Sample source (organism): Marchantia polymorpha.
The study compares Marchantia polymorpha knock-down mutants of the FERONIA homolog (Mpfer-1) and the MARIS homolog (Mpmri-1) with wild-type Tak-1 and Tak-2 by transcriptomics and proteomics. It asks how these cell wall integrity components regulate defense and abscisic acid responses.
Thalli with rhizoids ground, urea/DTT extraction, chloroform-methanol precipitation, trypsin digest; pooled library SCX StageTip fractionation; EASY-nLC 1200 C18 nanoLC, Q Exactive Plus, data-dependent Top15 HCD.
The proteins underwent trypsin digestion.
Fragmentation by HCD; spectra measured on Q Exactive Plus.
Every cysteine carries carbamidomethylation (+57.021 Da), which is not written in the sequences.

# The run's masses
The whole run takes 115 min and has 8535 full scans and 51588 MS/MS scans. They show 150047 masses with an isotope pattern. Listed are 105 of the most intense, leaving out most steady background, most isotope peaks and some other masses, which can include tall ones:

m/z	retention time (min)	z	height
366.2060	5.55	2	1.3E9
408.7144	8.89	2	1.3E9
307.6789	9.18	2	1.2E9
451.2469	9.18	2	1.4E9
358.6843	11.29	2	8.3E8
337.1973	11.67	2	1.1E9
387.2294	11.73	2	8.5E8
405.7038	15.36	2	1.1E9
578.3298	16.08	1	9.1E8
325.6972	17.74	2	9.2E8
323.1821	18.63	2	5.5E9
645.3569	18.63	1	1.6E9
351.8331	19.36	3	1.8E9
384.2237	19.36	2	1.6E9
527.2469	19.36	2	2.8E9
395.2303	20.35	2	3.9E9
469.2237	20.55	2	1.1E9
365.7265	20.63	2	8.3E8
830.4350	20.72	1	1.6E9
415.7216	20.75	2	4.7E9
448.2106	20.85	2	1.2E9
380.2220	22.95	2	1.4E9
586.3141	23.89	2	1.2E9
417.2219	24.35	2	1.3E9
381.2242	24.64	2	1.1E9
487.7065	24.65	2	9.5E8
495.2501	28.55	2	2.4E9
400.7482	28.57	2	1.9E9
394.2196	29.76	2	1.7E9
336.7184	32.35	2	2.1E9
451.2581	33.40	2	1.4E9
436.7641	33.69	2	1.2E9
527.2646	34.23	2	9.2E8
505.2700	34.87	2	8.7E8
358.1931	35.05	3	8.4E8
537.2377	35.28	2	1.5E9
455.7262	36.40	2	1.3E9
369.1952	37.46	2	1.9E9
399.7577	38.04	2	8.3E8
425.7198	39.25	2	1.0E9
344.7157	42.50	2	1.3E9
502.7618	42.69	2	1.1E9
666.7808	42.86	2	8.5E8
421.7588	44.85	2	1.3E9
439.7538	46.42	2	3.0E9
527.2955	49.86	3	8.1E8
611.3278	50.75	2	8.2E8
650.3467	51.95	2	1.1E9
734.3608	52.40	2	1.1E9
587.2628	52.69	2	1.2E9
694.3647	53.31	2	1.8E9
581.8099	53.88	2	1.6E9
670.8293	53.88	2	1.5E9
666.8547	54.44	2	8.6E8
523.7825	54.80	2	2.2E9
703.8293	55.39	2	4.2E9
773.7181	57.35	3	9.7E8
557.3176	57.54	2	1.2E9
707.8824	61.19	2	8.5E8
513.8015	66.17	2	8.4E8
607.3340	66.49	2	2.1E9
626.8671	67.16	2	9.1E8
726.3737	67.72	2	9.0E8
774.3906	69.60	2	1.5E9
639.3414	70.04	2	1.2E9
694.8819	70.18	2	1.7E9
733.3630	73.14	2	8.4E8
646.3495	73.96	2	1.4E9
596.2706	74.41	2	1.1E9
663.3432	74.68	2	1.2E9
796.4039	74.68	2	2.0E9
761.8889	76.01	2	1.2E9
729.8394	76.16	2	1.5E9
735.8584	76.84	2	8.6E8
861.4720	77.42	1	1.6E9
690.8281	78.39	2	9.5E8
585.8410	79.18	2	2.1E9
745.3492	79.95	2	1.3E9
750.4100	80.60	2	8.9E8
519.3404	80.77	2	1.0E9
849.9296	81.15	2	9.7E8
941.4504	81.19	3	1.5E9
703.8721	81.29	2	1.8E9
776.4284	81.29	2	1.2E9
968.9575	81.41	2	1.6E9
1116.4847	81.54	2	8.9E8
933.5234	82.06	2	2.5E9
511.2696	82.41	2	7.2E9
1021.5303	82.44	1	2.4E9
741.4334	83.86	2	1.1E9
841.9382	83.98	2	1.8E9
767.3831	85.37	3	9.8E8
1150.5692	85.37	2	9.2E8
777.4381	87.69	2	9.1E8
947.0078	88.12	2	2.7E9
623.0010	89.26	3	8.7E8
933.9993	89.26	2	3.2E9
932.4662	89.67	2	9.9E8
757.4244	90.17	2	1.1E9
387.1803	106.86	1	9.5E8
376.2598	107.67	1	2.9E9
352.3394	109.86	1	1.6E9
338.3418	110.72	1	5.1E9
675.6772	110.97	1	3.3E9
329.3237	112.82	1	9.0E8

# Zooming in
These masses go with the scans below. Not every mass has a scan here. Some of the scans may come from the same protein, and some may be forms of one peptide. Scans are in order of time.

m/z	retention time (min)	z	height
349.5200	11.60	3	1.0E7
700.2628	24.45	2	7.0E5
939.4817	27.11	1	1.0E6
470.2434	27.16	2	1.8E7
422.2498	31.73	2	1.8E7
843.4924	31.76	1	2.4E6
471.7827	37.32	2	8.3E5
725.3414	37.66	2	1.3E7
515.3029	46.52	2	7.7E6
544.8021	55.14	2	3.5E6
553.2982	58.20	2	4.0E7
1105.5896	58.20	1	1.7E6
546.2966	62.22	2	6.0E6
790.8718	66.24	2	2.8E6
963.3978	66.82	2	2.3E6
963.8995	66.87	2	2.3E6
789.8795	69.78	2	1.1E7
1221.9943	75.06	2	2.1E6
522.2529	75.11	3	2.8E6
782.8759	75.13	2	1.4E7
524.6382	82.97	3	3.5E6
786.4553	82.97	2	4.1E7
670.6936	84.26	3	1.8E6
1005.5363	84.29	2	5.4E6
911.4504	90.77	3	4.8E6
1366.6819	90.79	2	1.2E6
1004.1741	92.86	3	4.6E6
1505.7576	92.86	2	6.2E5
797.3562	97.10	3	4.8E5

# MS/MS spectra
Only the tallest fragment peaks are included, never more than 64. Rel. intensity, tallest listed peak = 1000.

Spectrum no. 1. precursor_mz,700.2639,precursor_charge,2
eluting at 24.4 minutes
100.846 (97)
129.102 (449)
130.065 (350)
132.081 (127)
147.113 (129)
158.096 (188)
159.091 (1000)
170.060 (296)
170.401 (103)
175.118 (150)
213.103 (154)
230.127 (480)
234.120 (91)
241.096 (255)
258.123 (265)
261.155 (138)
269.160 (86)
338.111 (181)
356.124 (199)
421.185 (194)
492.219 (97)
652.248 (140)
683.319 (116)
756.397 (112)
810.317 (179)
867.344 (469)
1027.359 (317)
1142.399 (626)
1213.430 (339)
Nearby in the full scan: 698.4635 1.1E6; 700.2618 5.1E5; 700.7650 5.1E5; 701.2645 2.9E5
Candidate sequences:
1) WADCGGTCACNK [99%]
From: Glucose/Sorbosone dehydrogenase domain-containing protein (AXG93_4201s1130, A0A176WCE2)
Peak assignments: 159.091 is imm(W), 1142.399 is y10, 230.127 is a2, 867.344 is y8, 129.102 is y1-H2O, 1213.430 is y11, 1027.359 is y9, 258.123 is b2, 421.185 is y3, 810.317 is y7, 652.248 is y5, 261.155 is y2, 147.113 is y1, 492.219 is y4

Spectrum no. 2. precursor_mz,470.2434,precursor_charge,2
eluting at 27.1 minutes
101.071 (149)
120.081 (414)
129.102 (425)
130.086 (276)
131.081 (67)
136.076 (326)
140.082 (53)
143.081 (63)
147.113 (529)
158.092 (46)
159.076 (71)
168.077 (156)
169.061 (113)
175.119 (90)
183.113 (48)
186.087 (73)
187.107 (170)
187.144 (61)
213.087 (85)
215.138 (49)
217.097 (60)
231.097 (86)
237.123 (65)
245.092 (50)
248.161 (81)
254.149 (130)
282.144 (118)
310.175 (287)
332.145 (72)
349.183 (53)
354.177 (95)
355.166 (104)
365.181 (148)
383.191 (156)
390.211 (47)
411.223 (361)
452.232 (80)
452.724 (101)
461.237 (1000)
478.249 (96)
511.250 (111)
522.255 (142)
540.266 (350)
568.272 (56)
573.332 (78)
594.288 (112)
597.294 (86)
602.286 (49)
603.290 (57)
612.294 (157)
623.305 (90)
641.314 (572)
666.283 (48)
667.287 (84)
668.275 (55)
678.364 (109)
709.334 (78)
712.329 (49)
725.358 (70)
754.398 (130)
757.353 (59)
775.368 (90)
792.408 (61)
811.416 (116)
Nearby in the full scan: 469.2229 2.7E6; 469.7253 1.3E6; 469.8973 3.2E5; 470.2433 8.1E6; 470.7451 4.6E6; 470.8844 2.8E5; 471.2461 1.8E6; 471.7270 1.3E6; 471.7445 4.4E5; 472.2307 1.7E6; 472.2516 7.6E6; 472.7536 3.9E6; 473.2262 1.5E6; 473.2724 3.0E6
Candidate sequences:
1) QGLTETYK [99%]
From: GDP-L-fucose synthase (MARPO_0064s0048, A0A2R6WRC1)
Peak assignments: 461.237 is precursor-H2O^2, 641.314 is y5, 147.113 is y1, 129.102 is y1-H2O, 411.223 is y3, 540.266 is y4, 136.076 is imm(Y), 310.175 is y2, 130.086 is y1-NH3, 612.294 is b6-H2O, 383.191 is b4-NH3, 168.077 is b2-H2O, 101.071 is a1, 522.255 is y4-H2O, 754.398 is y6, 282.144 is b3-NH3, 811.416 is y7, 169.061 is b2-NH3, 511.250 is b5-H2O, 775.368 is b7-H2O, 623.305 is y5-H2O, 231.097 is internal-TE, 213.087 is internal-TE-H2O, 186.087 is b2, 332.145 is internal-TET, 187.144 is internal-LT-CO, 215.138 is internal-LT, 158.092 is a2

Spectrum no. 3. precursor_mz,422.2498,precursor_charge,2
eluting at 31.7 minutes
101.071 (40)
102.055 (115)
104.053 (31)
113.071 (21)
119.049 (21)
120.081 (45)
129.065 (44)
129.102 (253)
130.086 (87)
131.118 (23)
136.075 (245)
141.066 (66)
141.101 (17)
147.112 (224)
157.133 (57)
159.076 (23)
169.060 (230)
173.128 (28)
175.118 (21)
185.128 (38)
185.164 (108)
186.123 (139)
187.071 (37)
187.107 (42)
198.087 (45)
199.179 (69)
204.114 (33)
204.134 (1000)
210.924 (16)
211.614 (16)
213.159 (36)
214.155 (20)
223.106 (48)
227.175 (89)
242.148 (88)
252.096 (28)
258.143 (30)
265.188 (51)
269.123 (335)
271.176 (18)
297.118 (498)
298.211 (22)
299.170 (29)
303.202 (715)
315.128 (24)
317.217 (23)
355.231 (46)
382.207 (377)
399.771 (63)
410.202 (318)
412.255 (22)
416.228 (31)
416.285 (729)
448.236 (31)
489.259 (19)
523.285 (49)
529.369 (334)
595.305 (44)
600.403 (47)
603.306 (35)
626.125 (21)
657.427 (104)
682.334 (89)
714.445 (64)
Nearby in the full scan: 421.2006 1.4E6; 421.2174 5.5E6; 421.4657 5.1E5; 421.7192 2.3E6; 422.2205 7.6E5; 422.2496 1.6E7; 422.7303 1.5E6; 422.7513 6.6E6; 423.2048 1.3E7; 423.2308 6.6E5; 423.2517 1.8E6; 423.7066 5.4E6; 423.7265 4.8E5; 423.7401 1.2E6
Candidate sequences:
1) EGGAIIVGK [99%]
From: Glutamyl-tRNA(Gln) amidotransferase subunit A, chloroplastic/mitochondrial (GATA, A0A176WIP2)
Peak assignments: 204.134 is y2, 416.285 is y4, 303.202 is y3, 297.118 is b4-H2O, 529.369 is y5, 410.202 is b5-H2O, 129.102 is y1-H2O, 169.060 is b2-H2O, 147.112 is y1, 186.123 is y2-H2O, 102.055 is a1, 185.164 is internal-IV-CO, 657.427 is y7, 227.175 is internal-II, 242.148 is internal-GAI, 130.086 is y1-NH3, 199.179 is internal-II-CO, 714.445 is y8, 157.133 is internal-AI-CO, 265.188 is y5^2, 523.285 is b6-H2O, 600.403 is y6, 355.231 is internal-GAII, 129.065 is internal-GA, 187.107 is y2-NH3, 101.071 is internal-GA-CO, 185.128 is internal-AI, 187.071 is b2, 213.159 is internal-IV, 299.170 is internal-GGAI, 315.128 is b4, 159.076 is a2, 298.211 is internal-AII

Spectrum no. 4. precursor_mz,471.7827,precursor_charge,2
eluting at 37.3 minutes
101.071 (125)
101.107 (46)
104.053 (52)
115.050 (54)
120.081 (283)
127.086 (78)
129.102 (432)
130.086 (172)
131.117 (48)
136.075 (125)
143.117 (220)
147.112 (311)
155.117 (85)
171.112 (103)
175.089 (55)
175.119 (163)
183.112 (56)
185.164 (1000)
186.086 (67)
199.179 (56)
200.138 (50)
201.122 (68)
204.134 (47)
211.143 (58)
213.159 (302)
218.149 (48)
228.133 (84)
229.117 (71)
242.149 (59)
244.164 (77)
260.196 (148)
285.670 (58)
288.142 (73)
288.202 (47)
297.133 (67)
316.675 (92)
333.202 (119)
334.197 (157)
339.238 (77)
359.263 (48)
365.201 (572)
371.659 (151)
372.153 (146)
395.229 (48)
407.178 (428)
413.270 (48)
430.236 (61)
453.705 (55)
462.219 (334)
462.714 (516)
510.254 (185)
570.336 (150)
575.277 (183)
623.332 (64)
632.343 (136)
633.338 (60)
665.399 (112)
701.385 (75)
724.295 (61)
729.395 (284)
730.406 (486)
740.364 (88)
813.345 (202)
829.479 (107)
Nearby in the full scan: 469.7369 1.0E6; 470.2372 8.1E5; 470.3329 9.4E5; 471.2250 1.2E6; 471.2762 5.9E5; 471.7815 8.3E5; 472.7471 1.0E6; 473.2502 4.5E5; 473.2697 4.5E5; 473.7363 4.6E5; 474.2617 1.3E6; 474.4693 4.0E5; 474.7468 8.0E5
Candidate sequences:
1) LVNEQVIK [90%]
From: Protein kinase domain-containing protein (AXG93_2964s1080, A0A176VKJ6)
Peak assignments: 185.164 is a2, 730.406 is y6, 129.102 is y1-H2O, 147.112 is y1, 213.159 is b2, 130.086 is y1-NH3, 260.196 is y2, 101.071 is imm(Q), 829.479 is y7, 244.164 is y4^2, 359.263 is y3, 101.107 is imm(K)

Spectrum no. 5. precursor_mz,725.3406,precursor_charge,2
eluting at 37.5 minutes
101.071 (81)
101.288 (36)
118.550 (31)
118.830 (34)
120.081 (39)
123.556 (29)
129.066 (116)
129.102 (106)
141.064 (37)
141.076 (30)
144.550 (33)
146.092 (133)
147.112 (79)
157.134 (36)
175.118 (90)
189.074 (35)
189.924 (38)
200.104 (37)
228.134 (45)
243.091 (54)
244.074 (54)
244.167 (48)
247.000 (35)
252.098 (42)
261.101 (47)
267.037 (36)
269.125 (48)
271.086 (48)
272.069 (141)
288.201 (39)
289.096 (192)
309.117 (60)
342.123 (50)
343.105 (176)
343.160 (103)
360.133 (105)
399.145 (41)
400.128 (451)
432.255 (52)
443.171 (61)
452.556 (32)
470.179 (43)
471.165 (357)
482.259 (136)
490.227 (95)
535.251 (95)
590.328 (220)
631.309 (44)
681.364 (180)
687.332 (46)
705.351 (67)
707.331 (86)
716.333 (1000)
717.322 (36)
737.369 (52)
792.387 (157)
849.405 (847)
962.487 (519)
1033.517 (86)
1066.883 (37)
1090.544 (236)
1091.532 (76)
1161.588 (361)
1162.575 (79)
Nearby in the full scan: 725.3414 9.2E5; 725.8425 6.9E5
Candidate sequences:
1) QCAGALGSDTGGSIR [99%]
From: Glutamyl-tRNA(Gln) amidotransferase subunit A, chloroplastic/mitochondrial (GATA, A0A176WIP2)
Peak assignments: 716.333 is precursor-H2O^2, 849.405 is y9, 962.487 is y10, 400.128 is b4-NH3, 1161.588 is y13, 471.165 is b5-NH3, 1090.544 is y12, 590.328 is y6, 289.096 is b2, 343.105 is b3-NH3, 792.387 is y8, 272.069 is b2-NH3, 129.066 is internal-AG, 360.133 is b3, 175.118 is y1, 1033.517 is y11, 101.071 is a1, 705.351 is y7, 432.255 is y4, 342.123 is b3-H2O, 271.086 is b2-H2O, 261.101 is a2, 687.332 is y7-H2O, 470.179 is b5-H2O, 399.145 is b4-H2O, 288.201 is y2, 200.104 is internal-AGA

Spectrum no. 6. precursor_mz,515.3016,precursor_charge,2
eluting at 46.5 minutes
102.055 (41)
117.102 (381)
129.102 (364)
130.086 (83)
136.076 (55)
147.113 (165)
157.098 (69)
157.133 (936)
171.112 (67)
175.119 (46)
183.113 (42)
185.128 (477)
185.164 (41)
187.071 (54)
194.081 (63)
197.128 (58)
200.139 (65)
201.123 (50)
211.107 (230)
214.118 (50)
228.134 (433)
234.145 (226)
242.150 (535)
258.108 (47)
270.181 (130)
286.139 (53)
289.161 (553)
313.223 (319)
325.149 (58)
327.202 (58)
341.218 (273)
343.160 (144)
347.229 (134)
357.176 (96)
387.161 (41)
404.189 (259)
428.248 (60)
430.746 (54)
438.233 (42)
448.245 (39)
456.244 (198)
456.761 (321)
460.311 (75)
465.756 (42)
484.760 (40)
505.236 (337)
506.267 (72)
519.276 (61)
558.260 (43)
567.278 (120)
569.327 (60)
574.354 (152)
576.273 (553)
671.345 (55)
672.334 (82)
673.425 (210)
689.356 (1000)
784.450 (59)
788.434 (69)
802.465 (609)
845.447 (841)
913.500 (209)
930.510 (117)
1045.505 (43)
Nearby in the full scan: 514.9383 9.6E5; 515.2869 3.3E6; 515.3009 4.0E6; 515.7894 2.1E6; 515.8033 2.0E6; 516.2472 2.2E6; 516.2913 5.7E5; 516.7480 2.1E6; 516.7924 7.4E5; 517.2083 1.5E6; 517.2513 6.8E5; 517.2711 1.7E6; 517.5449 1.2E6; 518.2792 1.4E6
Candidate sequences:
1) VQEVNLISK [99%]
From: Glucose/Sorbosone dehydrogenase domain-containing protein (AXG93_4201s1130, A0A176WCE2)
Peak assignments: 802.465 is y7, 228.134 is b2, 129.102 is y1-H2O, 456.761 is y8-H2O^2, 341.218 is internal-NLI, 211.107 is b2-NH3, 234.145 is y2, 673.425 is y6, 913.500 is y8-NH3, 456.244 is b4, 147.113 is y1, 574.354 is y5, 343.160 is internal-EVN, 347.229 is y3, 357.176 is b3, 130.086 is y1-NH3, 460.311 is y4, 200.139 is a2, 428.248 is a4, 784.450 is y7-H2O, 327.202 is internal-VNL, 325.149 is internal-EVN-H2O, 438.233 is b4-H2O, 102.055 is imm(E)

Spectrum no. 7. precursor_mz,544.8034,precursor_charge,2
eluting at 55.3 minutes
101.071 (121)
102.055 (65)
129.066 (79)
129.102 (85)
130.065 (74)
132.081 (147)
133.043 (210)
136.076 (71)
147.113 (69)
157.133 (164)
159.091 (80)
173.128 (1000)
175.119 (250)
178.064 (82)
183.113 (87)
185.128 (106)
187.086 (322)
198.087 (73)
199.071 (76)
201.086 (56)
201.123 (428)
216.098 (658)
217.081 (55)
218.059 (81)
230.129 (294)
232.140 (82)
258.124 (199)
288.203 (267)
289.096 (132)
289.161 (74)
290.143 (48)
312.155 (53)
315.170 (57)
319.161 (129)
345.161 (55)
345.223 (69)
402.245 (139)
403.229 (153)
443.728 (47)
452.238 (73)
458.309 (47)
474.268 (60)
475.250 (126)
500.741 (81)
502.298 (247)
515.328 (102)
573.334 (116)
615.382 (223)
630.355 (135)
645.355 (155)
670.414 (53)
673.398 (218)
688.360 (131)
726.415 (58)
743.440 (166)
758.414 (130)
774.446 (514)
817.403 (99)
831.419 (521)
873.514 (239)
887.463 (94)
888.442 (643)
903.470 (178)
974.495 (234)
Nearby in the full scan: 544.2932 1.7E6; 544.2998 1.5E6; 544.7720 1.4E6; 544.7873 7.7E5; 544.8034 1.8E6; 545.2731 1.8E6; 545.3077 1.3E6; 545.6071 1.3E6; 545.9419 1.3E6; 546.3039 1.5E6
Candidate sequences:
1) TNVTQSLLGR [90%]
From: Glutamyl-tRNA(Gln) amidotransferase subunit A, chloroplastic/mitochondrial (GATA, A0A176WIP2)
Peak assignments: 216.098 is b2, 774.446 is y7, 175.119 is y1, 873.514 is y8, 673.398 is y6, 101.071 is imm(Q), 232.140 is y2, 199.071 is b2-NH3, 198.087 is b2-H2O, 345.223 is y3, 315.170 is b3, 458.309 is y4
Probably co-isolated: AWGEGLGVGDK (2+), giving 147.113 is y1, 258.124 is b2, 319.161 is y3, 475.250 is y5, 645.355 is y7, 831.419 is y9

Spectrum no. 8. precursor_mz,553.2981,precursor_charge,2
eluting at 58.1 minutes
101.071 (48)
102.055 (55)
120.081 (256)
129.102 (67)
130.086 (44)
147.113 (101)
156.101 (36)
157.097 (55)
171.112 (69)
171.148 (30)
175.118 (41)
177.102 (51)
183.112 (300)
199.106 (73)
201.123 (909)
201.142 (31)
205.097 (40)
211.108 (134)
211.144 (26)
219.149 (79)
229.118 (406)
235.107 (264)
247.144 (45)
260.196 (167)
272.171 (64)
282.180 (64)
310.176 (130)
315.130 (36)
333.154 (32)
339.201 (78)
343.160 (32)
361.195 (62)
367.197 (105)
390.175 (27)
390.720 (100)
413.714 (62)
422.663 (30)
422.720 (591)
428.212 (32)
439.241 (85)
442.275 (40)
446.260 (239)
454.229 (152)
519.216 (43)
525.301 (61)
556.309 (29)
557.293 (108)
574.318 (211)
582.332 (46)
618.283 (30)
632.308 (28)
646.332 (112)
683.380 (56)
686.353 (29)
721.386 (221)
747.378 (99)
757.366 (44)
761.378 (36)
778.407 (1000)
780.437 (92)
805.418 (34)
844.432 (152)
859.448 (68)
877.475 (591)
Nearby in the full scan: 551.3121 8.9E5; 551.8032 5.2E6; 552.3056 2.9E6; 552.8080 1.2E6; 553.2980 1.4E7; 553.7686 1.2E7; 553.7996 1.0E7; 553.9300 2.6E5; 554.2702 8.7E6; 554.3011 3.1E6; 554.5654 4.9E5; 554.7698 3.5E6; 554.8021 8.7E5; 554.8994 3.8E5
Candidate sequences:
1) EVVGFQGELK [99%]
From: GDP-L-fucose synthase (MARPO_0064s0048, A0A2R6WRC1)
Peak assignments: 778.407 is y7, 201.123 is a2, 877.475 is y8, 229.118 is b2, 120.081 is imm(F), 446.260 is y4, 721.386 is y6, 574.318 is y5, 260.196 is y2, 211.108 is b2-H2O, 310.176 is b3-H2O, 557.293 is y5-NH3, 367.197 is b4-H2O, 147.113 is y1, 439.241 is y8^2, 129.102 is y1-H2O, 361.195 is y6^2, 102.055 is a1, 157.097 is internal-VG, 177.102 is internal-GF-CO, 101.071 is imm(Q), 130.086 is y1-NH3, 205.097 is internal-GF, 761.378 is y7-NH3, 315.130 is internal-QGE, 333.154 is internal-GFQ, 428.212 is internal-QGEL, 556.309 is y5-H2O, 390.175 is internal-GFQG
Probably co-isolated: DFPTGM(ox)GIPR (2+), giving 175.118 is y1, 272.171 is y2, 442.275 is y4, 646.332 is y6, 747.378 is y7, 844.432 is y8

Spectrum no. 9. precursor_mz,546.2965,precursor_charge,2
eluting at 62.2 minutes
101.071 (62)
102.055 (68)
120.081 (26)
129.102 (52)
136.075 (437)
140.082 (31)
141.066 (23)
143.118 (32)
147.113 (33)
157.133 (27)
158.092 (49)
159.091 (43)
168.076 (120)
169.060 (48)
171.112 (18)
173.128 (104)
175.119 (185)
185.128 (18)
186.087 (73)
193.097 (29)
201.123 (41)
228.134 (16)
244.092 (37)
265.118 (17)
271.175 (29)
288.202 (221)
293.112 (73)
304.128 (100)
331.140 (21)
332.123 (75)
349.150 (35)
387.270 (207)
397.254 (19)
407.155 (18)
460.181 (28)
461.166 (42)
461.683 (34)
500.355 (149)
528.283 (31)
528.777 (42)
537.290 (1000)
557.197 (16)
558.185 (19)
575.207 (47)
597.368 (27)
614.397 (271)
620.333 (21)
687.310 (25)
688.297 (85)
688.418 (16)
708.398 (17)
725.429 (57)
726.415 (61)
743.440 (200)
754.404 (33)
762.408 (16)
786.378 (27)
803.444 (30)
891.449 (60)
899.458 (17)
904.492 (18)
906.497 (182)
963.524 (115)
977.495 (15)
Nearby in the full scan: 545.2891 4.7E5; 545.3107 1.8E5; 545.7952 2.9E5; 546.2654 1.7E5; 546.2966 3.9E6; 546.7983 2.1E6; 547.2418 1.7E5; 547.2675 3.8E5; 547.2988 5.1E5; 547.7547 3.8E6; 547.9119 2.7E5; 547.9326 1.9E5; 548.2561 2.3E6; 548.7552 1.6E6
Candidate sequences:
1) QGYENLVLR [99%]
From: GDP-L-fucose synthase (MARPO_0064s0048, A0A2R6WRC1)
Peak assignments: 537.290 is precursor-H2O^2, 136.075 is imm(Y), 614.397 is y5, 288.202 is y2, 387.270 is y3, 743.440 is y6, 175.119 is y1, 906.497 is y7, 500.355 is y4, 168.076 is b2-H2O, 963.524 is y8, 688.297 is b6-NH3, 332.123 is b3-NH3, 293.112 is internal-YE, 186.087 is b2, 102.055 is imm(E), 101.071 is a1, 726.415 is y6-NH3, 725.429 is y6-H2O, 158.092 is a2, 169.060 is b2-NH3, 575.207 is b5-NH3, 461.166 is b4-NH3, 244.092 is internal-EN, 349.150 is b3, 271.175 is y2-NH3, 460.181 is b4-H2O, 597.368 is y5-NH3, 786.378 is b7-H2O, 687.310 is b6-H2O, 331.140 is b3-H2O, 407.155 is internal-YEN, 899.458 is b8-H2O, 265.118 is internal-YE-CO, 228.134 is internal-NL

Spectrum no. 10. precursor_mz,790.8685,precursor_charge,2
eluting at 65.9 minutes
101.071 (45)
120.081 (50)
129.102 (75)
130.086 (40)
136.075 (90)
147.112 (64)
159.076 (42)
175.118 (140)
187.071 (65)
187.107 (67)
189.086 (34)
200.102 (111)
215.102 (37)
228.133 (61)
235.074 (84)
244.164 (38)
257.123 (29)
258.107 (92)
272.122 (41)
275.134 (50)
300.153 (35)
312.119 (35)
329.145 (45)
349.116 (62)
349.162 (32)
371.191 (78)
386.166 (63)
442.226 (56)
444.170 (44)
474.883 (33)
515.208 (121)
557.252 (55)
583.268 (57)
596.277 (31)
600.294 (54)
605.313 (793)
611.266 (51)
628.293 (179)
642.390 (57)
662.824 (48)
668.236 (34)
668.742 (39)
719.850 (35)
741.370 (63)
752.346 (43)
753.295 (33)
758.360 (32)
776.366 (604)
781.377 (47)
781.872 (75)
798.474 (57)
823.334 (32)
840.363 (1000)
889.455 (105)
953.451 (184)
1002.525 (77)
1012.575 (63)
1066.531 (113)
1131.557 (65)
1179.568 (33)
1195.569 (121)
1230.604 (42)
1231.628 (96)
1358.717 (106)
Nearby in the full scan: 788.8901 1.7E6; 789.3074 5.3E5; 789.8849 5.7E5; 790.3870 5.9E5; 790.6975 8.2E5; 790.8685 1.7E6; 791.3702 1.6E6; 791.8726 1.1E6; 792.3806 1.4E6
Candidate sequences:
1) ADAQELIPM(ox)YGNSR [90%]
From: Glutamyl-tRNA(Gln) amidotransferase subunit A, chloroplastic/mitochondrial (GATA, A0A176WIP2)
Peak assignments: 840.363 is y7, 776.366 is y7-CH4SO, 953.451 is y8, 628.293 is b6, 175.118 is y1, 1195.569 is y10, 515.208 is b5, 1066.531 is y9, 889.455 is y8-CH4SO, 258.107 is b3, 136.075 is imm(Y), 371.191 is internal-QEL, 781.872 is precursor-H2O^2, 187.071 is b2, 741.370 is b7, 386.166 is b4, 442.226 is internal-AQEL, 600.294 is a6, 611.266 is b6-NH3, 329.145 is internal-AQE, 101.071 is imm(Q), 444.170 is internal-DAQE, 159.076 is a2, 823.334 is y7-NH3, 596.277 is y5

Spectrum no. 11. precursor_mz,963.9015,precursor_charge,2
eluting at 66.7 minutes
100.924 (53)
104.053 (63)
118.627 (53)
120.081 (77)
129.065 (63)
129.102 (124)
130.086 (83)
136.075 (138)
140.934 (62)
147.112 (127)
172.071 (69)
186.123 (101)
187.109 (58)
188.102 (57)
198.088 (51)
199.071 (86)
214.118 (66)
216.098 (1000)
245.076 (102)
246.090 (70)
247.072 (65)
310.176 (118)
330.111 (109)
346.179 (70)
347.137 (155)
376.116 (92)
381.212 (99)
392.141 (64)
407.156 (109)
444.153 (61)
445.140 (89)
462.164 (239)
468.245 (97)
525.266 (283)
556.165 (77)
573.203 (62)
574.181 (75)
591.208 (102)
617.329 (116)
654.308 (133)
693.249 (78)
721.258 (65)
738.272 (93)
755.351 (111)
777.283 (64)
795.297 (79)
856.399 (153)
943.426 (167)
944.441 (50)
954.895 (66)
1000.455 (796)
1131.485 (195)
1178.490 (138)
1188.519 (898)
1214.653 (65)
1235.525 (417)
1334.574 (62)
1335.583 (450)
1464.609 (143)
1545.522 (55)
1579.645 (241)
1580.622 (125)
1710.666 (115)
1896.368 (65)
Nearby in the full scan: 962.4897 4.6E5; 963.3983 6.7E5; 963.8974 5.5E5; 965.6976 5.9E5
Candidate sequences:
1) TNMDEFGMGSTTEGSAYK via the M+1 peak [99%]
From: Glutamyl-tRNA(Gln) amidotransferase subunit A, chloroplastic/mitochondrial (GATA, A0A176WIP2)
Peak assignments: 216.098 is b2, 1188.519 is y12, 1000.455 is y10, 1335.583 is y13, 525.266 is y5, 1579.645 is y15, 462.164 is b4, 1131.485 is y11, 943.426 is y9, 347.137 is b3, 856.399 is y8, 1464.609 is y14, 136.075 is imm(Y), 654.308 is y6, 147.112 is y1, 129.102 is y1-H2O, 310.176 is y2, 755.351 is y7, 330.111 is b3-NH3, 591.208 is b5, 245.076 is internal-DE, 381.212 is y3, 468.245 is y4, 738.272 is b6, 376.116 is internal-MDE, 445.140 is b4-NH3, 199.071 is b2-NH3, 130.086 is y1-NH3, 795.297 is b7, 120.081 is imm(F), 574.181 is b5-NH3, 246.090 is internal-NM, 954.895 is precursor-NH3^2, 721.258 is b6-NH3, 247.072 is internal-MD, 392.141 is internal-DEF, 777.283 is b7-H2O, 104.053 is imm(M), 573.203 is b5-H2O, 444.153 is b4-H2O, 188.102 is a2, 198.088 is b2-H2O

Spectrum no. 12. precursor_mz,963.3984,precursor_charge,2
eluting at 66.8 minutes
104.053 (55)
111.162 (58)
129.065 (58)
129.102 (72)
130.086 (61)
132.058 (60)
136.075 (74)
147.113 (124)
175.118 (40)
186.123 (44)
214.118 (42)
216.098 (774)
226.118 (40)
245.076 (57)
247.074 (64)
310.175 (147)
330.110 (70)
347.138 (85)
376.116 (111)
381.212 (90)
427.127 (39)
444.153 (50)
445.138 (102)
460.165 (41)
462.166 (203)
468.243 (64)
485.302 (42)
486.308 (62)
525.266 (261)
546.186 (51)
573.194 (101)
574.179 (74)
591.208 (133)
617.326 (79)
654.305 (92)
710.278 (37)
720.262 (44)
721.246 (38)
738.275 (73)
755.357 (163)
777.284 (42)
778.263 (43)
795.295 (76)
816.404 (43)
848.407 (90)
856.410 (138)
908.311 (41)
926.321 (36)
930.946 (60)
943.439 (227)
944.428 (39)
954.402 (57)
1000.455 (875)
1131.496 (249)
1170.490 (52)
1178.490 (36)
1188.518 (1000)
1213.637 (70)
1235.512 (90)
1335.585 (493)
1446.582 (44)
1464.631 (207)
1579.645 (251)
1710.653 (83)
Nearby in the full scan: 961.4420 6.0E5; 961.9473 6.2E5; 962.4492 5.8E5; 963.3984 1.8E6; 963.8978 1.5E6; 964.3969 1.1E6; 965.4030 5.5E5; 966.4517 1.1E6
Candidate sequences:
1) TNMDEFGMGSTTEGSAYK [99%]
From: Glutamyl-tRNA(Gln) amidotransferase subunit A, chloroplastic/mitochondrial (GATA, A0A176WIP2)
Peak assignments: 1188.518 is y12, 1000.455 is y10, 216.098 is b2, 1335.585 is y13, 525.266 is y5, 1579.645 is y15, 1131.496 is y11, 943.439 is y9, 1464.631 is y14, 462.166 is b4, 755.357 is y7, 310.175 is y2, 856.410 is y8, 591.208 is b5, 147.113 is y1, 376.116 is internal-MDE, 445.138 is b4-NH3, 573.194 is b5-H2O, 654.305 is y6, 381.212 is y3, 347.138 is b3, 795.295 is b7, 574.179 is b5-NH3, 136.075 is imm(Y), 738.275 is b6, 129.102 is y1-H2O, 330.110 is b3-NH3, 468.243 is y4, 247.074 is internal-MD, 130.086 is y1-NH3, 245.076 is internal-DE, 104.053 is imm(M), 444.153 is b4-H2O, 720.262 is b6-H2O, 778.263 is b7-NH3, 777.284 is b7-H2O, 721.246 is b6-NH3, 710.278 is a6

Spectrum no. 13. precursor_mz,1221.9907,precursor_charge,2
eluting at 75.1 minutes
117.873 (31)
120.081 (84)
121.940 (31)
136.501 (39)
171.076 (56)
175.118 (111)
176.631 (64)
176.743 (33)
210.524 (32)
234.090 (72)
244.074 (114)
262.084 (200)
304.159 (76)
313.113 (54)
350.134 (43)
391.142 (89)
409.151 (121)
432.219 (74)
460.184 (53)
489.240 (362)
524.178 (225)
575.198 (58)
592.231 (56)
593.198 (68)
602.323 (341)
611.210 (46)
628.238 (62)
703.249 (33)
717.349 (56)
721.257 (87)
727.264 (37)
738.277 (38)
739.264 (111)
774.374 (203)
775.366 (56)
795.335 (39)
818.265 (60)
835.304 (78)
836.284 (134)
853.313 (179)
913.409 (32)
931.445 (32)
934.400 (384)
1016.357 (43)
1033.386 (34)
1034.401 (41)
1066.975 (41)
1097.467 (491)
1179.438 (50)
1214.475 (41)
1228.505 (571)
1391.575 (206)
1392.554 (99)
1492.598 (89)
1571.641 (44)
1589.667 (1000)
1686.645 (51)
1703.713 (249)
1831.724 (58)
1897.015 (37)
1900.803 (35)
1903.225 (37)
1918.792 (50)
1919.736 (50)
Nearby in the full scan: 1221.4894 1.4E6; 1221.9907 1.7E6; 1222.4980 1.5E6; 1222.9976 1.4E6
Candidate sequences:
1) CTFDSQNPTYMYCGDIGQER via the M+1 peak [99%]
From: Glucose/Sorbosone dehydrogenase domain-containing protein (AXG93_4201s1130, A0A176WCE2)
Peak assignments: 1589.667 is y13, 1228.505 is y10, 1097.467 is y9, 934.400 is y8, 489.240 is y4, 602.323 is y5, 1703.713 is y14, 524.178 is b4, 1391.575 is y11, 774.374 is y7, 262.084 is b2, 853.313 is b7, 836.284 is b7-NH3, 409.151 is b3, 244.074 is b2-H2O, 739.264 is b6, 175.118 is y1, 1492.598 is y12, 391.142 is b3-H2O, 721.257 is b6-H2O, 120.081 is imm(F), 835.304 is b7-H2O, 304.159 is y2, 432.219 is y3, 234.090 is a2, 593.198 is b5-H2O, 717.349 is y6, 1918.792 is y16, 611.210 is b5, 1571.641 is y13-H2O, 350.134 is internal-FDS, 1214.475 is b10, 795.335 is y13^2, 1900.803 is y16-H2O, 1033.386 is b9-H2O

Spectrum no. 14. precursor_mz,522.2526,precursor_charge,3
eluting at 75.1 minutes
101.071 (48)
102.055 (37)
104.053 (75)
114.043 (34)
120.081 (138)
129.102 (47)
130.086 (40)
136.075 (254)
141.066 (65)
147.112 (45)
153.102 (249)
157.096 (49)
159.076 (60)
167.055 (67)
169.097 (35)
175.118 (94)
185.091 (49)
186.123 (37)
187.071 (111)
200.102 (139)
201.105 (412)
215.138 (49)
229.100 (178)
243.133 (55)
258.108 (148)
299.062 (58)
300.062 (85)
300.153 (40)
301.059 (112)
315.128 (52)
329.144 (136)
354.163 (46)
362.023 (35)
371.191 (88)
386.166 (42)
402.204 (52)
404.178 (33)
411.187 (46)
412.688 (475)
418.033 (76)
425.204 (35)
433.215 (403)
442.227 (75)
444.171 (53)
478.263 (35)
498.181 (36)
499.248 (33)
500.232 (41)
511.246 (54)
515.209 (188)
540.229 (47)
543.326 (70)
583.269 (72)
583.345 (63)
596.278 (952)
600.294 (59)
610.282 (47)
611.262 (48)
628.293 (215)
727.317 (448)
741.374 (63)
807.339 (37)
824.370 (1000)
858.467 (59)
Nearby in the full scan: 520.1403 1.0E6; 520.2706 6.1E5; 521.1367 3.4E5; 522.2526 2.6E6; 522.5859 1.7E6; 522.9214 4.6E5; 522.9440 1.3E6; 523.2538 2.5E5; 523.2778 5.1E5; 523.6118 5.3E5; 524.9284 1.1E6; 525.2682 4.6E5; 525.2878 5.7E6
Relative to scan 10, this peptide measures about 15.99 Da lighter. Shared peaks include scan 10's b2, b3, b4, b5, b6, b7, y1 and y5. Shifted by that mass: that scan's y7 to 824.370.
Candidate sequences:
1) ADAQELIPMYGNSR [99%]
From: Glutamyl-tRNA(Gln) amidotransferase subunit A, chloroplastic/mitochondrial (GATA, A0A176WIP2)
Peak assignments: 824.370 is y7, 596.278 is y5, 412.688 is y7^2, 727.317 is y6, 201.105 is internal-PM-CO, 433.215 is y4, 136.075 is imm(Y), 628.293 is b6, 515.209 is b5, 229.100 is internal-PM, 258.108 is b3, 200.102 is internal-AQ, 329.144 is internal-AQE, 187.071 is b2, 175.118 is y1, 371.191 is internal-QEL, 104.053 is imm(M), 442.227 is internal-AQEL, 741.374 is b7, 159.076 is a2, 600.294 is a6, 243.133 is internal-EL, 444.171 is internal-DAQE, 315.128 is internal-DAQ, 215.138 is internal-EL-CO, 101.071 is imm(Q), 611.262 is b6-NH3, 610.282 is b6-H2O, 386.166 is b4, 102.055 is imm(E), 807.339 is y7-NH3, 498.181 is b5-NH3, 404.178 is y7-NH3^2

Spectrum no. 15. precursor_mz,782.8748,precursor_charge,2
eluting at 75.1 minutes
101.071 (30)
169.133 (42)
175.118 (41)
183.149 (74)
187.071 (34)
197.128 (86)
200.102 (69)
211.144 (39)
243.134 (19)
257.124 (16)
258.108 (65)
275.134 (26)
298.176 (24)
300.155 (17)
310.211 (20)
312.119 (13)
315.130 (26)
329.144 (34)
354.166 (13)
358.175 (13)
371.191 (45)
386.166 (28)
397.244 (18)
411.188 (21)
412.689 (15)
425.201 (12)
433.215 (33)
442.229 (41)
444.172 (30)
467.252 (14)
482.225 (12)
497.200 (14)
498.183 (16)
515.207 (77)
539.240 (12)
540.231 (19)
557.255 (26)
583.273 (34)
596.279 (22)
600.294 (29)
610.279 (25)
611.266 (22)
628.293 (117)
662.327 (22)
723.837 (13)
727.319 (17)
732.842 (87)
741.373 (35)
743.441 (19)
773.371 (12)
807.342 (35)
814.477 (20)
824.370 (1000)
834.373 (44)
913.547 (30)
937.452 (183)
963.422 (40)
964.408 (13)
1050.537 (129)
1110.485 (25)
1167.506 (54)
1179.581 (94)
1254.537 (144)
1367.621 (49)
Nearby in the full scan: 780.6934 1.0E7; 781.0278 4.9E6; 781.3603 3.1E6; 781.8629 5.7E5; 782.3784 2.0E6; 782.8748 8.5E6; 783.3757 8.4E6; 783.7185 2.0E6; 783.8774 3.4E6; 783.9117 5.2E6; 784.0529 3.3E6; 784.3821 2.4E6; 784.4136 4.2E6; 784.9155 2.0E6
Same neutral mass as scan 14, in a different charge state and at about the same time. Recurring here: scan 14's b6, b7, y1, y4, y5, y6, y7 and y7^2.
Candidate sequences:
1) ADAQELIPMYGNSR [99%]
From: Glutamyl-tRNA(Gln) amidotransferase subunit A, chloroplastic/mitochondrial (GATA, A0A176WIP2)
Peak assignments: 824.370 is y7, 937.452 is y8, 1050.537 is y9, 628.293 is b6, 1179.581 is y10, 515.207 is b5, 183.149 is internal-IP-CO, 200.102 is internal-AQ, 258.108 is b3, 371.191 is internal-QEL, 442.229 is internal-AQEL, 175.118 is y1, 211.144 is internal-IP, 741.373 is b7, 807.342 is y7-NH3, 187.071 is b2, 329.144 is internal-AQE, 433.215 is y4, 101.071 is imm(Q), 444.172 is internal-DAQE, 600.294 is a6, 386.166 is b4, 315.130 is internal-DAQ, 610.279 is b6-H2O, 596.279 is y5, 611.266 is b6-NH3, 243.134 is internal-EL, 727.319 is y6, 498.183 is b5-NH3, 412.689 is y7^2, 497.200 is b5-H2O

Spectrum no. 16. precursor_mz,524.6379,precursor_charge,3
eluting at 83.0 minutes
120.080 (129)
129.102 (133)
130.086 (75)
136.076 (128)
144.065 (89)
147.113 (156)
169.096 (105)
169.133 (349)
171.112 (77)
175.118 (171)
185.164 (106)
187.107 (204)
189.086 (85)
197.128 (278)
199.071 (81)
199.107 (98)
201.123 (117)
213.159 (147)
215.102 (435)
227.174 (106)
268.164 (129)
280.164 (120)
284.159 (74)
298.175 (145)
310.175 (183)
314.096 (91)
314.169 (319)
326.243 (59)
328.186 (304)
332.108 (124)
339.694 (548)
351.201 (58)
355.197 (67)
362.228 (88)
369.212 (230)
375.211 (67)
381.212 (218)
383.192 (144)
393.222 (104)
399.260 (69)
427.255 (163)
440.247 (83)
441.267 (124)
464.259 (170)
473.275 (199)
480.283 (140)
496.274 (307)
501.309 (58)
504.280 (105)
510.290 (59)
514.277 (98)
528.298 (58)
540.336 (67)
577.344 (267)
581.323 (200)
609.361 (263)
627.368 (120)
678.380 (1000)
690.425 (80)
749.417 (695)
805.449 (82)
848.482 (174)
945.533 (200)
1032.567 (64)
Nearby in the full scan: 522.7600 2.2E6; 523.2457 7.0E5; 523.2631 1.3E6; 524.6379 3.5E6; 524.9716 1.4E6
Candidate sequences:
1) VDVLLSPVAPTVAYK [99%]
From: Glutamyl-tRNA(Gln) amidotransferase subunit A, chloroplastic/mitochondrial (GATA, A0A176WIP2)
Peak assignments: 678.380 is y6, 749.417 is y7, 339.694 is y6^2, 215.102 is b2, 169.133 is internal-PV-CO, 314.169 is b3, 328.186 is internal-DVL, 197.128 is internal-PV, 609.361 is b6-H2O, 369.212 is internal-VAPT, 381.212 is y3, 187.107 is a2, 581.323 is y5, 945.533 is y9, 473.275 is y9^2, 310.175 is y2, 848.482 is y8, 427.255 is b4, 147.113 is y1, 213.159 is internal-VL, 298.175 is internal-LSP, 480.283 is y4, 129.102 is y1-H2O, 268.164 is internal-PVA, 136.076 is imm(Y), 441.267 is internal-DVLL, 627.368 is b6, 280.164 is internal-LSP-H2O, 201.123 is internal-LS, 227.174 is internal-LL, 185.164 is internal-VL-CO, 169.096 is internal-AP, 199.107 is internal-PT, 171.112 is internal-VA, 130.086 is y1-NH3, 284.159 is internal-SPV, 399.260 is a4, 375.211 is y7^2, 355.197 is internal-SPVA, 540.336 is b5, 1032.567 is y10, 326.243 is internal-VLL

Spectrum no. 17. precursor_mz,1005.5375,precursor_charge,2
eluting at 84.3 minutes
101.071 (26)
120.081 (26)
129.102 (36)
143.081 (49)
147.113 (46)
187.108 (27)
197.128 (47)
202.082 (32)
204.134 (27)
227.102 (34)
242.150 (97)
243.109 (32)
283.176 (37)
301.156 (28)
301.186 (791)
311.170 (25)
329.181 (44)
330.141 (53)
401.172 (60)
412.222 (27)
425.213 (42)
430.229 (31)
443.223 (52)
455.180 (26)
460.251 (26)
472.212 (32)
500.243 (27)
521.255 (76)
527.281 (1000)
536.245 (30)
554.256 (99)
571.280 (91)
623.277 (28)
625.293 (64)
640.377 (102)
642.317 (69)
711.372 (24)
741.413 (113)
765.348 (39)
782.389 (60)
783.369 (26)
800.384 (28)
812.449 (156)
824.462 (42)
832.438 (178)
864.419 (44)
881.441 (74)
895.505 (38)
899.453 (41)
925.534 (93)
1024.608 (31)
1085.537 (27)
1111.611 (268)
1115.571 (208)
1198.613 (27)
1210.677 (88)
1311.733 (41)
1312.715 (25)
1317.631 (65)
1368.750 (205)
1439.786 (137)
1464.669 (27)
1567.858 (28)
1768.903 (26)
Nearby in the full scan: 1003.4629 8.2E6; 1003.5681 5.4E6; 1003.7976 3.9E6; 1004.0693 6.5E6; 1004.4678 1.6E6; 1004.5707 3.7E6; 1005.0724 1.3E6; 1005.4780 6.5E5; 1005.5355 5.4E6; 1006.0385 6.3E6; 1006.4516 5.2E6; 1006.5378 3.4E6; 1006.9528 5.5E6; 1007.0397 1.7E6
Candidate sequences:
1) AAVSNQAGTVWLATIPEPGK [99%]
From: Glucose/Sorbosone dehydrogenase domain-containing protein (AXG93_4201s1130, A0A176WCE2)
Peak assignments: 527.281 is y5, 301.186 is y3, 1111.611 is y10, 1368.750 is y13, 832.438 is y16-H2O^2, 812.449 is y8, 1439.786 is y14, 741.413 is y7, 554.256 is b6-NH3, 242.150 is b3, 925.534 is y9, 571.280 is b6, 1210.677 is y11, 881.441 is b10-H2O, 642.317 is b7, 625.293 is b7-NH3, 330.141 is internal-SNQ, 443.223 is b5, 143.081 is b2, 147.113 is y1, 329.181 is b4, 425.213 is b5-H2O, 1311.733 is y12, 899.453 is b10, 283.176 is y3-H2O, 129.102 is y1-H2O, 227.102 is internal-PE, 243.109 is internal-NQ, 202.082 is internal-SN, 430.229 is y4, 800.384 is b9, 1567.858 is y15, 1085.537 is b11, 187.108 is y2-NH3, 1198.613 is b12, 204.134 is y2, 412.222 is y4-H2O, 101.071 is imm(Q), 783.369 is b9-NH3, 311.170 is b4-H2O
Probably co-isolated: GDIDFM(ox)SDPWPTISESAK (2+), giving 521.255 is y5, 1115.571 is y10, 1317.631 is y12, 1464.669 is y13

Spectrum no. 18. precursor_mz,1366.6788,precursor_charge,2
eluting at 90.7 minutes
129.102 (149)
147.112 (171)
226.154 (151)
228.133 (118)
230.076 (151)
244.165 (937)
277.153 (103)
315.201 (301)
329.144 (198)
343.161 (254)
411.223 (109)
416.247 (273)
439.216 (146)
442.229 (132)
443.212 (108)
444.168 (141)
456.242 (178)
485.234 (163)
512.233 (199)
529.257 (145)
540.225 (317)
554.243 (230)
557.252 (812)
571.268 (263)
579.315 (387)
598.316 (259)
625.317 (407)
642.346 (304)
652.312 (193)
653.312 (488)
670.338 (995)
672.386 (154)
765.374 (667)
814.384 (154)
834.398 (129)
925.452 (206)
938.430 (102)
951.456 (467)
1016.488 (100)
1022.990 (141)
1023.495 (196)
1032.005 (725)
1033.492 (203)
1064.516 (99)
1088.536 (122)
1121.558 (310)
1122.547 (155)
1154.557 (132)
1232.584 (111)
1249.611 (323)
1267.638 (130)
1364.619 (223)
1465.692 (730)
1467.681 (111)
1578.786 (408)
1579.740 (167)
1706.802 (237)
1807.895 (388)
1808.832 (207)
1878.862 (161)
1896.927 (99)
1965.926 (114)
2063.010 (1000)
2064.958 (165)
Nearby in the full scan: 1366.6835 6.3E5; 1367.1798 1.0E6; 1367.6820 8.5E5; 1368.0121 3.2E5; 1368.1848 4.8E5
Candidate sequences:
1) LDVDNLPSATQITDQGLWGEYTAPK [99%]
From: Glucose/Sorbosone dehydrogenase domain-containing protein (AXG93_4201s1130, A0A176WCE2)
Peak assignments: 2063.010 is y19, 670.338 is b6, 244.165 is y2, 557.252 is b5, 1465.692 is y13, 1032.005 is y19^2, 765.374 is y7, 653.312 is b6-NH3, 951.456 is y8, 1578.786 is y14, 1807.895 is y16, 579.315 is y5, 1249.611 is y11, 540.225 is b5-NH3, 1121.558 is y10, 642.346 is a6, 315.201 is y3, 416.247 is y4, 598.316 is internal-PSATQI, 343.161 is internal-DNL, 925.452 is b9, 329.144 is internal-VDN, 1023.495 is y19-NH3^2, 147.112 is y1, 485.234 is internal-PSATQ, 226.154 is y2-H2O, 230.076 is internal-DN, 129.102 is y1-H2O, 529.257 is a5, 1022.990 is y19-H2O^2, 444.168 is internal-DVDN, 1154.557 is b11, 442.229 is internal-VDNL, 1267.638 is b12, 1088.536 is y20^2, 228.133 is internal-NL, 1965.926 is y18, 1232.584 is y11-NH3, 443.212 is b4

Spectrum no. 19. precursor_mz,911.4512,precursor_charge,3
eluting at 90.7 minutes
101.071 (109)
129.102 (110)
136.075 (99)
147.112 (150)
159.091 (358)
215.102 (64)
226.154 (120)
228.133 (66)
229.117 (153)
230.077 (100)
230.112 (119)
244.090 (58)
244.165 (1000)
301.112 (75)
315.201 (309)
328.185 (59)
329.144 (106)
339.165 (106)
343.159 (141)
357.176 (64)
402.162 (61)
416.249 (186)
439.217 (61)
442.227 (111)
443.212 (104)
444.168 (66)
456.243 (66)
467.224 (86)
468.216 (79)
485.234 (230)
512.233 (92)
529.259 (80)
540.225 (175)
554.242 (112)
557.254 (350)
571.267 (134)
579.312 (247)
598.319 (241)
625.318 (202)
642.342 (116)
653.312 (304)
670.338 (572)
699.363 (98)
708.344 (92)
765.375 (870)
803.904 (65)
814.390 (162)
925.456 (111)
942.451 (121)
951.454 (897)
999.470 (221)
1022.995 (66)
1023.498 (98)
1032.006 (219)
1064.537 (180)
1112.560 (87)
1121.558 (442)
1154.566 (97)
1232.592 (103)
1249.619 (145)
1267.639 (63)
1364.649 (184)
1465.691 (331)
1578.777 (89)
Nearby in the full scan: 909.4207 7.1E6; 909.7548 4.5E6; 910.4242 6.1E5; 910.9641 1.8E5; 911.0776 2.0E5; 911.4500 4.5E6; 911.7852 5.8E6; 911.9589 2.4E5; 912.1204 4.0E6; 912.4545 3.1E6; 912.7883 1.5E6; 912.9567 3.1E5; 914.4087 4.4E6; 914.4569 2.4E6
Same neutral mass as scan 18, in a different charge state and at about the same time. The peaks in common include that scan's y5, y7, y8, y10, y11, y13, y14 and y19^2.
Candidate sequences:
1) LDVDNLPSATQITDQGLWGEYTAPK [99%]
From: Glucose/Sorbosone dehydrogenase domain-containing protein (AXG93_4201s1130, A0A176WCE2)
Peak assignments: 244.165 is y2, 951.454 is y8, 765.375 is y7, 670.338 is b6, 1121.558 is y10, 159.091 is imm(W), 557.254 is b5, 1465.691 is y13, 315.201 is y3, 653.312 is b6-NH3, 579.312 is y5, 598.319 is internal-PSATQI, 485.234 is internal-PSATQ, 1032.006 is y19^2, 625.318 is y11^2, 416.249 is y4, 1364.649 is y12, 1064.537 is y9, 540.225 is b5-NH3, 229.117 is b2, 147.112 is y1, 1249.619 is y11, 343.159 is internal-DNL, 226.154 is y2-H2O, 230.112 is internal-TQ, 642.342 is a6, 442.227 is internal-VDNL, 925.456 is b9, 129.102 is y1-H2O, 101.071 is imm(Q), 329.144 is internal-VDN, 443.212 is b4, 1232.592 is y11-NH3, 230.077 is internal-DN, 136.075 is imm(Y), 1023.498 is y19-NH3^2, 1154.566 is b11, 1578.777 is y14, 467.224 is y8-H2O^2, 529.259 is a5, 301.112 is internal-DQG, 444.168 is internal-DVDN, 228.133 is internal-NL, 1022.995 is y19-H2O^2, 357.176 is internal-PSAT, 215.102 is internal-DV, 1267.639 is b12, 402.162 is internal-TDQG, 328.185 is b3, 244.090 is internal-DQ

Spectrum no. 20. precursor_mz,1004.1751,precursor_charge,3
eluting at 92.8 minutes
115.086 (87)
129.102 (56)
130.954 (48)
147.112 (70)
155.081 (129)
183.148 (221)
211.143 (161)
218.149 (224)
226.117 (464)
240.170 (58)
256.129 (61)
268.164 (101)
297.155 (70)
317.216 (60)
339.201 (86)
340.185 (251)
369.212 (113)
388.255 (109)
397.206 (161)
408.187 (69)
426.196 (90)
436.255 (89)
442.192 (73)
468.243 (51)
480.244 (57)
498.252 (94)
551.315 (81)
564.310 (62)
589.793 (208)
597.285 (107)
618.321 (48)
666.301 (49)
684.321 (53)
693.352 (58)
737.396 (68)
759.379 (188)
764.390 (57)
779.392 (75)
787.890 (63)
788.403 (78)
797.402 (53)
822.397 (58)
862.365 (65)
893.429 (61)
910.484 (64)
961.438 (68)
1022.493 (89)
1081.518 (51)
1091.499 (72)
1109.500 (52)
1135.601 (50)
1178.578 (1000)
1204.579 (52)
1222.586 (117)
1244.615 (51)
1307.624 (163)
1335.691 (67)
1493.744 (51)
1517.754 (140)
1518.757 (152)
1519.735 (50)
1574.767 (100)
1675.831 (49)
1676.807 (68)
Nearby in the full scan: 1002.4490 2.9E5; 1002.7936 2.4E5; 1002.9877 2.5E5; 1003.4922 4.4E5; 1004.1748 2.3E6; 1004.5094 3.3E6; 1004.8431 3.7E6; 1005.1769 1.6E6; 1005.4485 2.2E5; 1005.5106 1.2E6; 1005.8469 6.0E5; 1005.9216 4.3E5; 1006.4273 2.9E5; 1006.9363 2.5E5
Candidate sequences:
1) EAPQPIQEESLLTGPLEPTNEWYAVAK [99%]
From: GDP-L-fucose synthase (MARPO_0064s0048, A0A2R6WRC1)
Peak assignments: 1178.578 is y10, 226.117 is internal-PQ, 340.185 is internal-PLE, 218.149 is y2, 183.148 is internal-PI-CO, 589.793 is y10^2, 759.379 is y13^2, 1307.624 is y11, 211.143 is internal-PI, 397.206 is internal-GPLE, 1518.757 is y13+i, 1517.754 is y13, 155.081 is internal-GP, 1222.586 is b11, 369.212 is internal-LTGP, 388.255 is y4, 597.285 is internal-PIQEE, 268.164 is internal-GPL, 1574.767 is y14, 426.196 is b4, 436.255 is internal-PQPI, 339.201 is internal-QPI, 551.315 is y5, 442.192 is internal-EPTN, 1091.499 is b10-H2O, 147.112 is y1, 297.155 is internal-APQ, 408.187 is b4-H2O, 737.396 is y6, 1335.691 is b12, 787.890 is y14^2, 564.310 is internal-PQPIQ, 256.129 is internal-TGP, 893.429 is b8, 317.216 is y3, 693.352 is internal-PQPIQE, 764.390 is b7, 129.102 is y1-H2O, 1204.579 is b11-H2O, 1109.500 is b10, 1081.518 is y9, 1493.744 is b14, 1244.615 is y22^2, 468.243 is internal-PIQE, 1675.831 is y15, 618.321 is b6-H2O

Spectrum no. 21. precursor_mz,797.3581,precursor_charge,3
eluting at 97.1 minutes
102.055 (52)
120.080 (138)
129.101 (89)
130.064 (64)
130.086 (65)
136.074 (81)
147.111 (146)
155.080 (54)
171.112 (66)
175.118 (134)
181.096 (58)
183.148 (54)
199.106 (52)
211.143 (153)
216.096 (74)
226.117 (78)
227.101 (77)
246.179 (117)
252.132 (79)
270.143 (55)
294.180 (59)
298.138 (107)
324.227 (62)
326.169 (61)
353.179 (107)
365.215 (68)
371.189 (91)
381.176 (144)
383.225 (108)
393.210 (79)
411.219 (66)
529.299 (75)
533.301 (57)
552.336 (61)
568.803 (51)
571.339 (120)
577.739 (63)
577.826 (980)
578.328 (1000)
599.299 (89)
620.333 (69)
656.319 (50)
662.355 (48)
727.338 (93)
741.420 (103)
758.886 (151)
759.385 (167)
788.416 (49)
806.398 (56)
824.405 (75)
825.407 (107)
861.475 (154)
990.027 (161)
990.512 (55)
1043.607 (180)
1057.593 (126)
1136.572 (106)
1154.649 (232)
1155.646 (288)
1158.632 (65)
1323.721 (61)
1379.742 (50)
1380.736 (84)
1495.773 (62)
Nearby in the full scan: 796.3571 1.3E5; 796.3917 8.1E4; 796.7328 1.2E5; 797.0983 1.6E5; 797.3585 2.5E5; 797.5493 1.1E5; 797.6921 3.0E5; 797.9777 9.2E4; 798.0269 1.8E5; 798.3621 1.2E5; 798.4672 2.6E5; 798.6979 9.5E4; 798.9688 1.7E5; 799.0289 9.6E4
Candidate sequences: unidentified

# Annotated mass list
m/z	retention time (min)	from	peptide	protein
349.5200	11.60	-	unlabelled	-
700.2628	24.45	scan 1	WADCGGTCACNK	Glucose/Sorbosone dehydrogenase domain-containing protein (A0A176WCE2)
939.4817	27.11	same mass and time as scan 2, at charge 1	QGLTETYK	GDP-L-fucose synthase (A0A2R6WRC1)
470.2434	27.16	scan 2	QGLTETYK	GDP-L-fucose synthase (A0A2R6WRC1)
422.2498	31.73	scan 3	EGGAIIVGK	GATA
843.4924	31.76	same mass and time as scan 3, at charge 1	EGGAIIVGK	GATA
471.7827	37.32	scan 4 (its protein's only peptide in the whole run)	LVNEQVIK	Protein kinase domain-containing protein (A0A176VKJ6) (rests on one peptide)
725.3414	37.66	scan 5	QCAGALGSDTGGSIR	GATA
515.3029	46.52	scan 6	VQEVNLISK	Glucose/Sorbosone dehydrogenase domain-containing protein (A0A176WCE2)
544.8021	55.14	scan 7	TNVTQSLLGR	GATA
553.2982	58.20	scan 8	EVVGFQGELK	GDP-L-fucose synthase (A0A2R6WRC1)
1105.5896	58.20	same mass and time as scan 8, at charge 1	EVVGFQGELK	GDP-L-fucose synthase (A0A2R6WRC1)
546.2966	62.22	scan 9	QGYENLVLR	GDP-L-fucose synthase (A0A2R6WRC1)
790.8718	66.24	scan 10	ADAQELIPM(ox)YGNSR	GATA
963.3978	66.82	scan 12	TNMDEFGMGSTTEGSAYK	GATA
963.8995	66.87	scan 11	TNMDEFGMGSTTEGSAYK via the M+1 peak	GATA
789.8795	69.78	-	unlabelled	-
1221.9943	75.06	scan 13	CTFDSQNPTYMYCGDIGQER via the M+1 peak	Glucose/Sorbosone dehydrogenase domain-containing protein (A0A176WCE2)
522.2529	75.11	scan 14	ADAQELIPMYGNSR	GATA
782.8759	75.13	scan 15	ADAQELIPMYGNSR	GATA
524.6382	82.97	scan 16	VDVLLSPVAPTVAYK	GATA
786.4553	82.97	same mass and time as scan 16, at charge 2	VDVLLSPVAPTVAYK	GATA
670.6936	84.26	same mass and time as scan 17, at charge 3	AAVSNQAGTVWLATIPEPGK	Glucose/Sorbosone dehydrogenase domain-containing protein (A0A176WCE2)
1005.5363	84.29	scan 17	AAVSNQAGTVWLATIPEPGK	Glucose/Sorbosone dehydrogenase domain-containing protein (A0A176WCE2)
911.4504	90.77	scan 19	LDVDNLPSATQITDQGLWGEYTAPK	Glucose/Sorbosone dehydrogenase domain-containing protein (A0A176WCE2)
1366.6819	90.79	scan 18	LDVDNLPSATQITDQGLWGEYTAPK	Glucose/Sorbosone dehydrogenase domain-containing protein (A0A176WCE2)
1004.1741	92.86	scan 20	EAPQPIQEESLLTGPLEPTNEWYAVAK	GDP-L-fucose synthase (A0A2R6WRC1)
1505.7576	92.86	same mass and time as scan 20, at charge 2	EAPQPIQEESLLTGPLEPTNEWYAVAK	GDP-L-fucose synthase (A0A2R6WRC1)
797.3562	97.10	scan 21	unlabelled	-

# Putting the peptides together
- Scans 1, 6, 13, 17, 18 and 19: 5 peptides of Glucose/Sorbosone dehydrogenase domain-containing protein (AXG93_4201s1130, A0A176WCE2). These scans cover residues 317-336, 387-398, 510-534 and 559-587 of its 806 residues.
- Scans 2, 8, 9 and 20: 4 peptides of GDP-L-fucose synthase (MARPO_0064s0048, A0A2R6WRC1). These scans cover residues 27-35, 115-141, 254-263 and 295-302 of its 315 residues.
- Scans 3, 5, 7, 10, 11, 12, 14, 15 and 16: 6 peptides of Glutamyl-tRNA(Gln) amidotransferase subunit A, chloroplastic/mitochondrial (GATA, A0A176WIP2). These scans cover residues 165-191, 218-232, 375-388, 437-451 and 985-994 of its 1174 residues.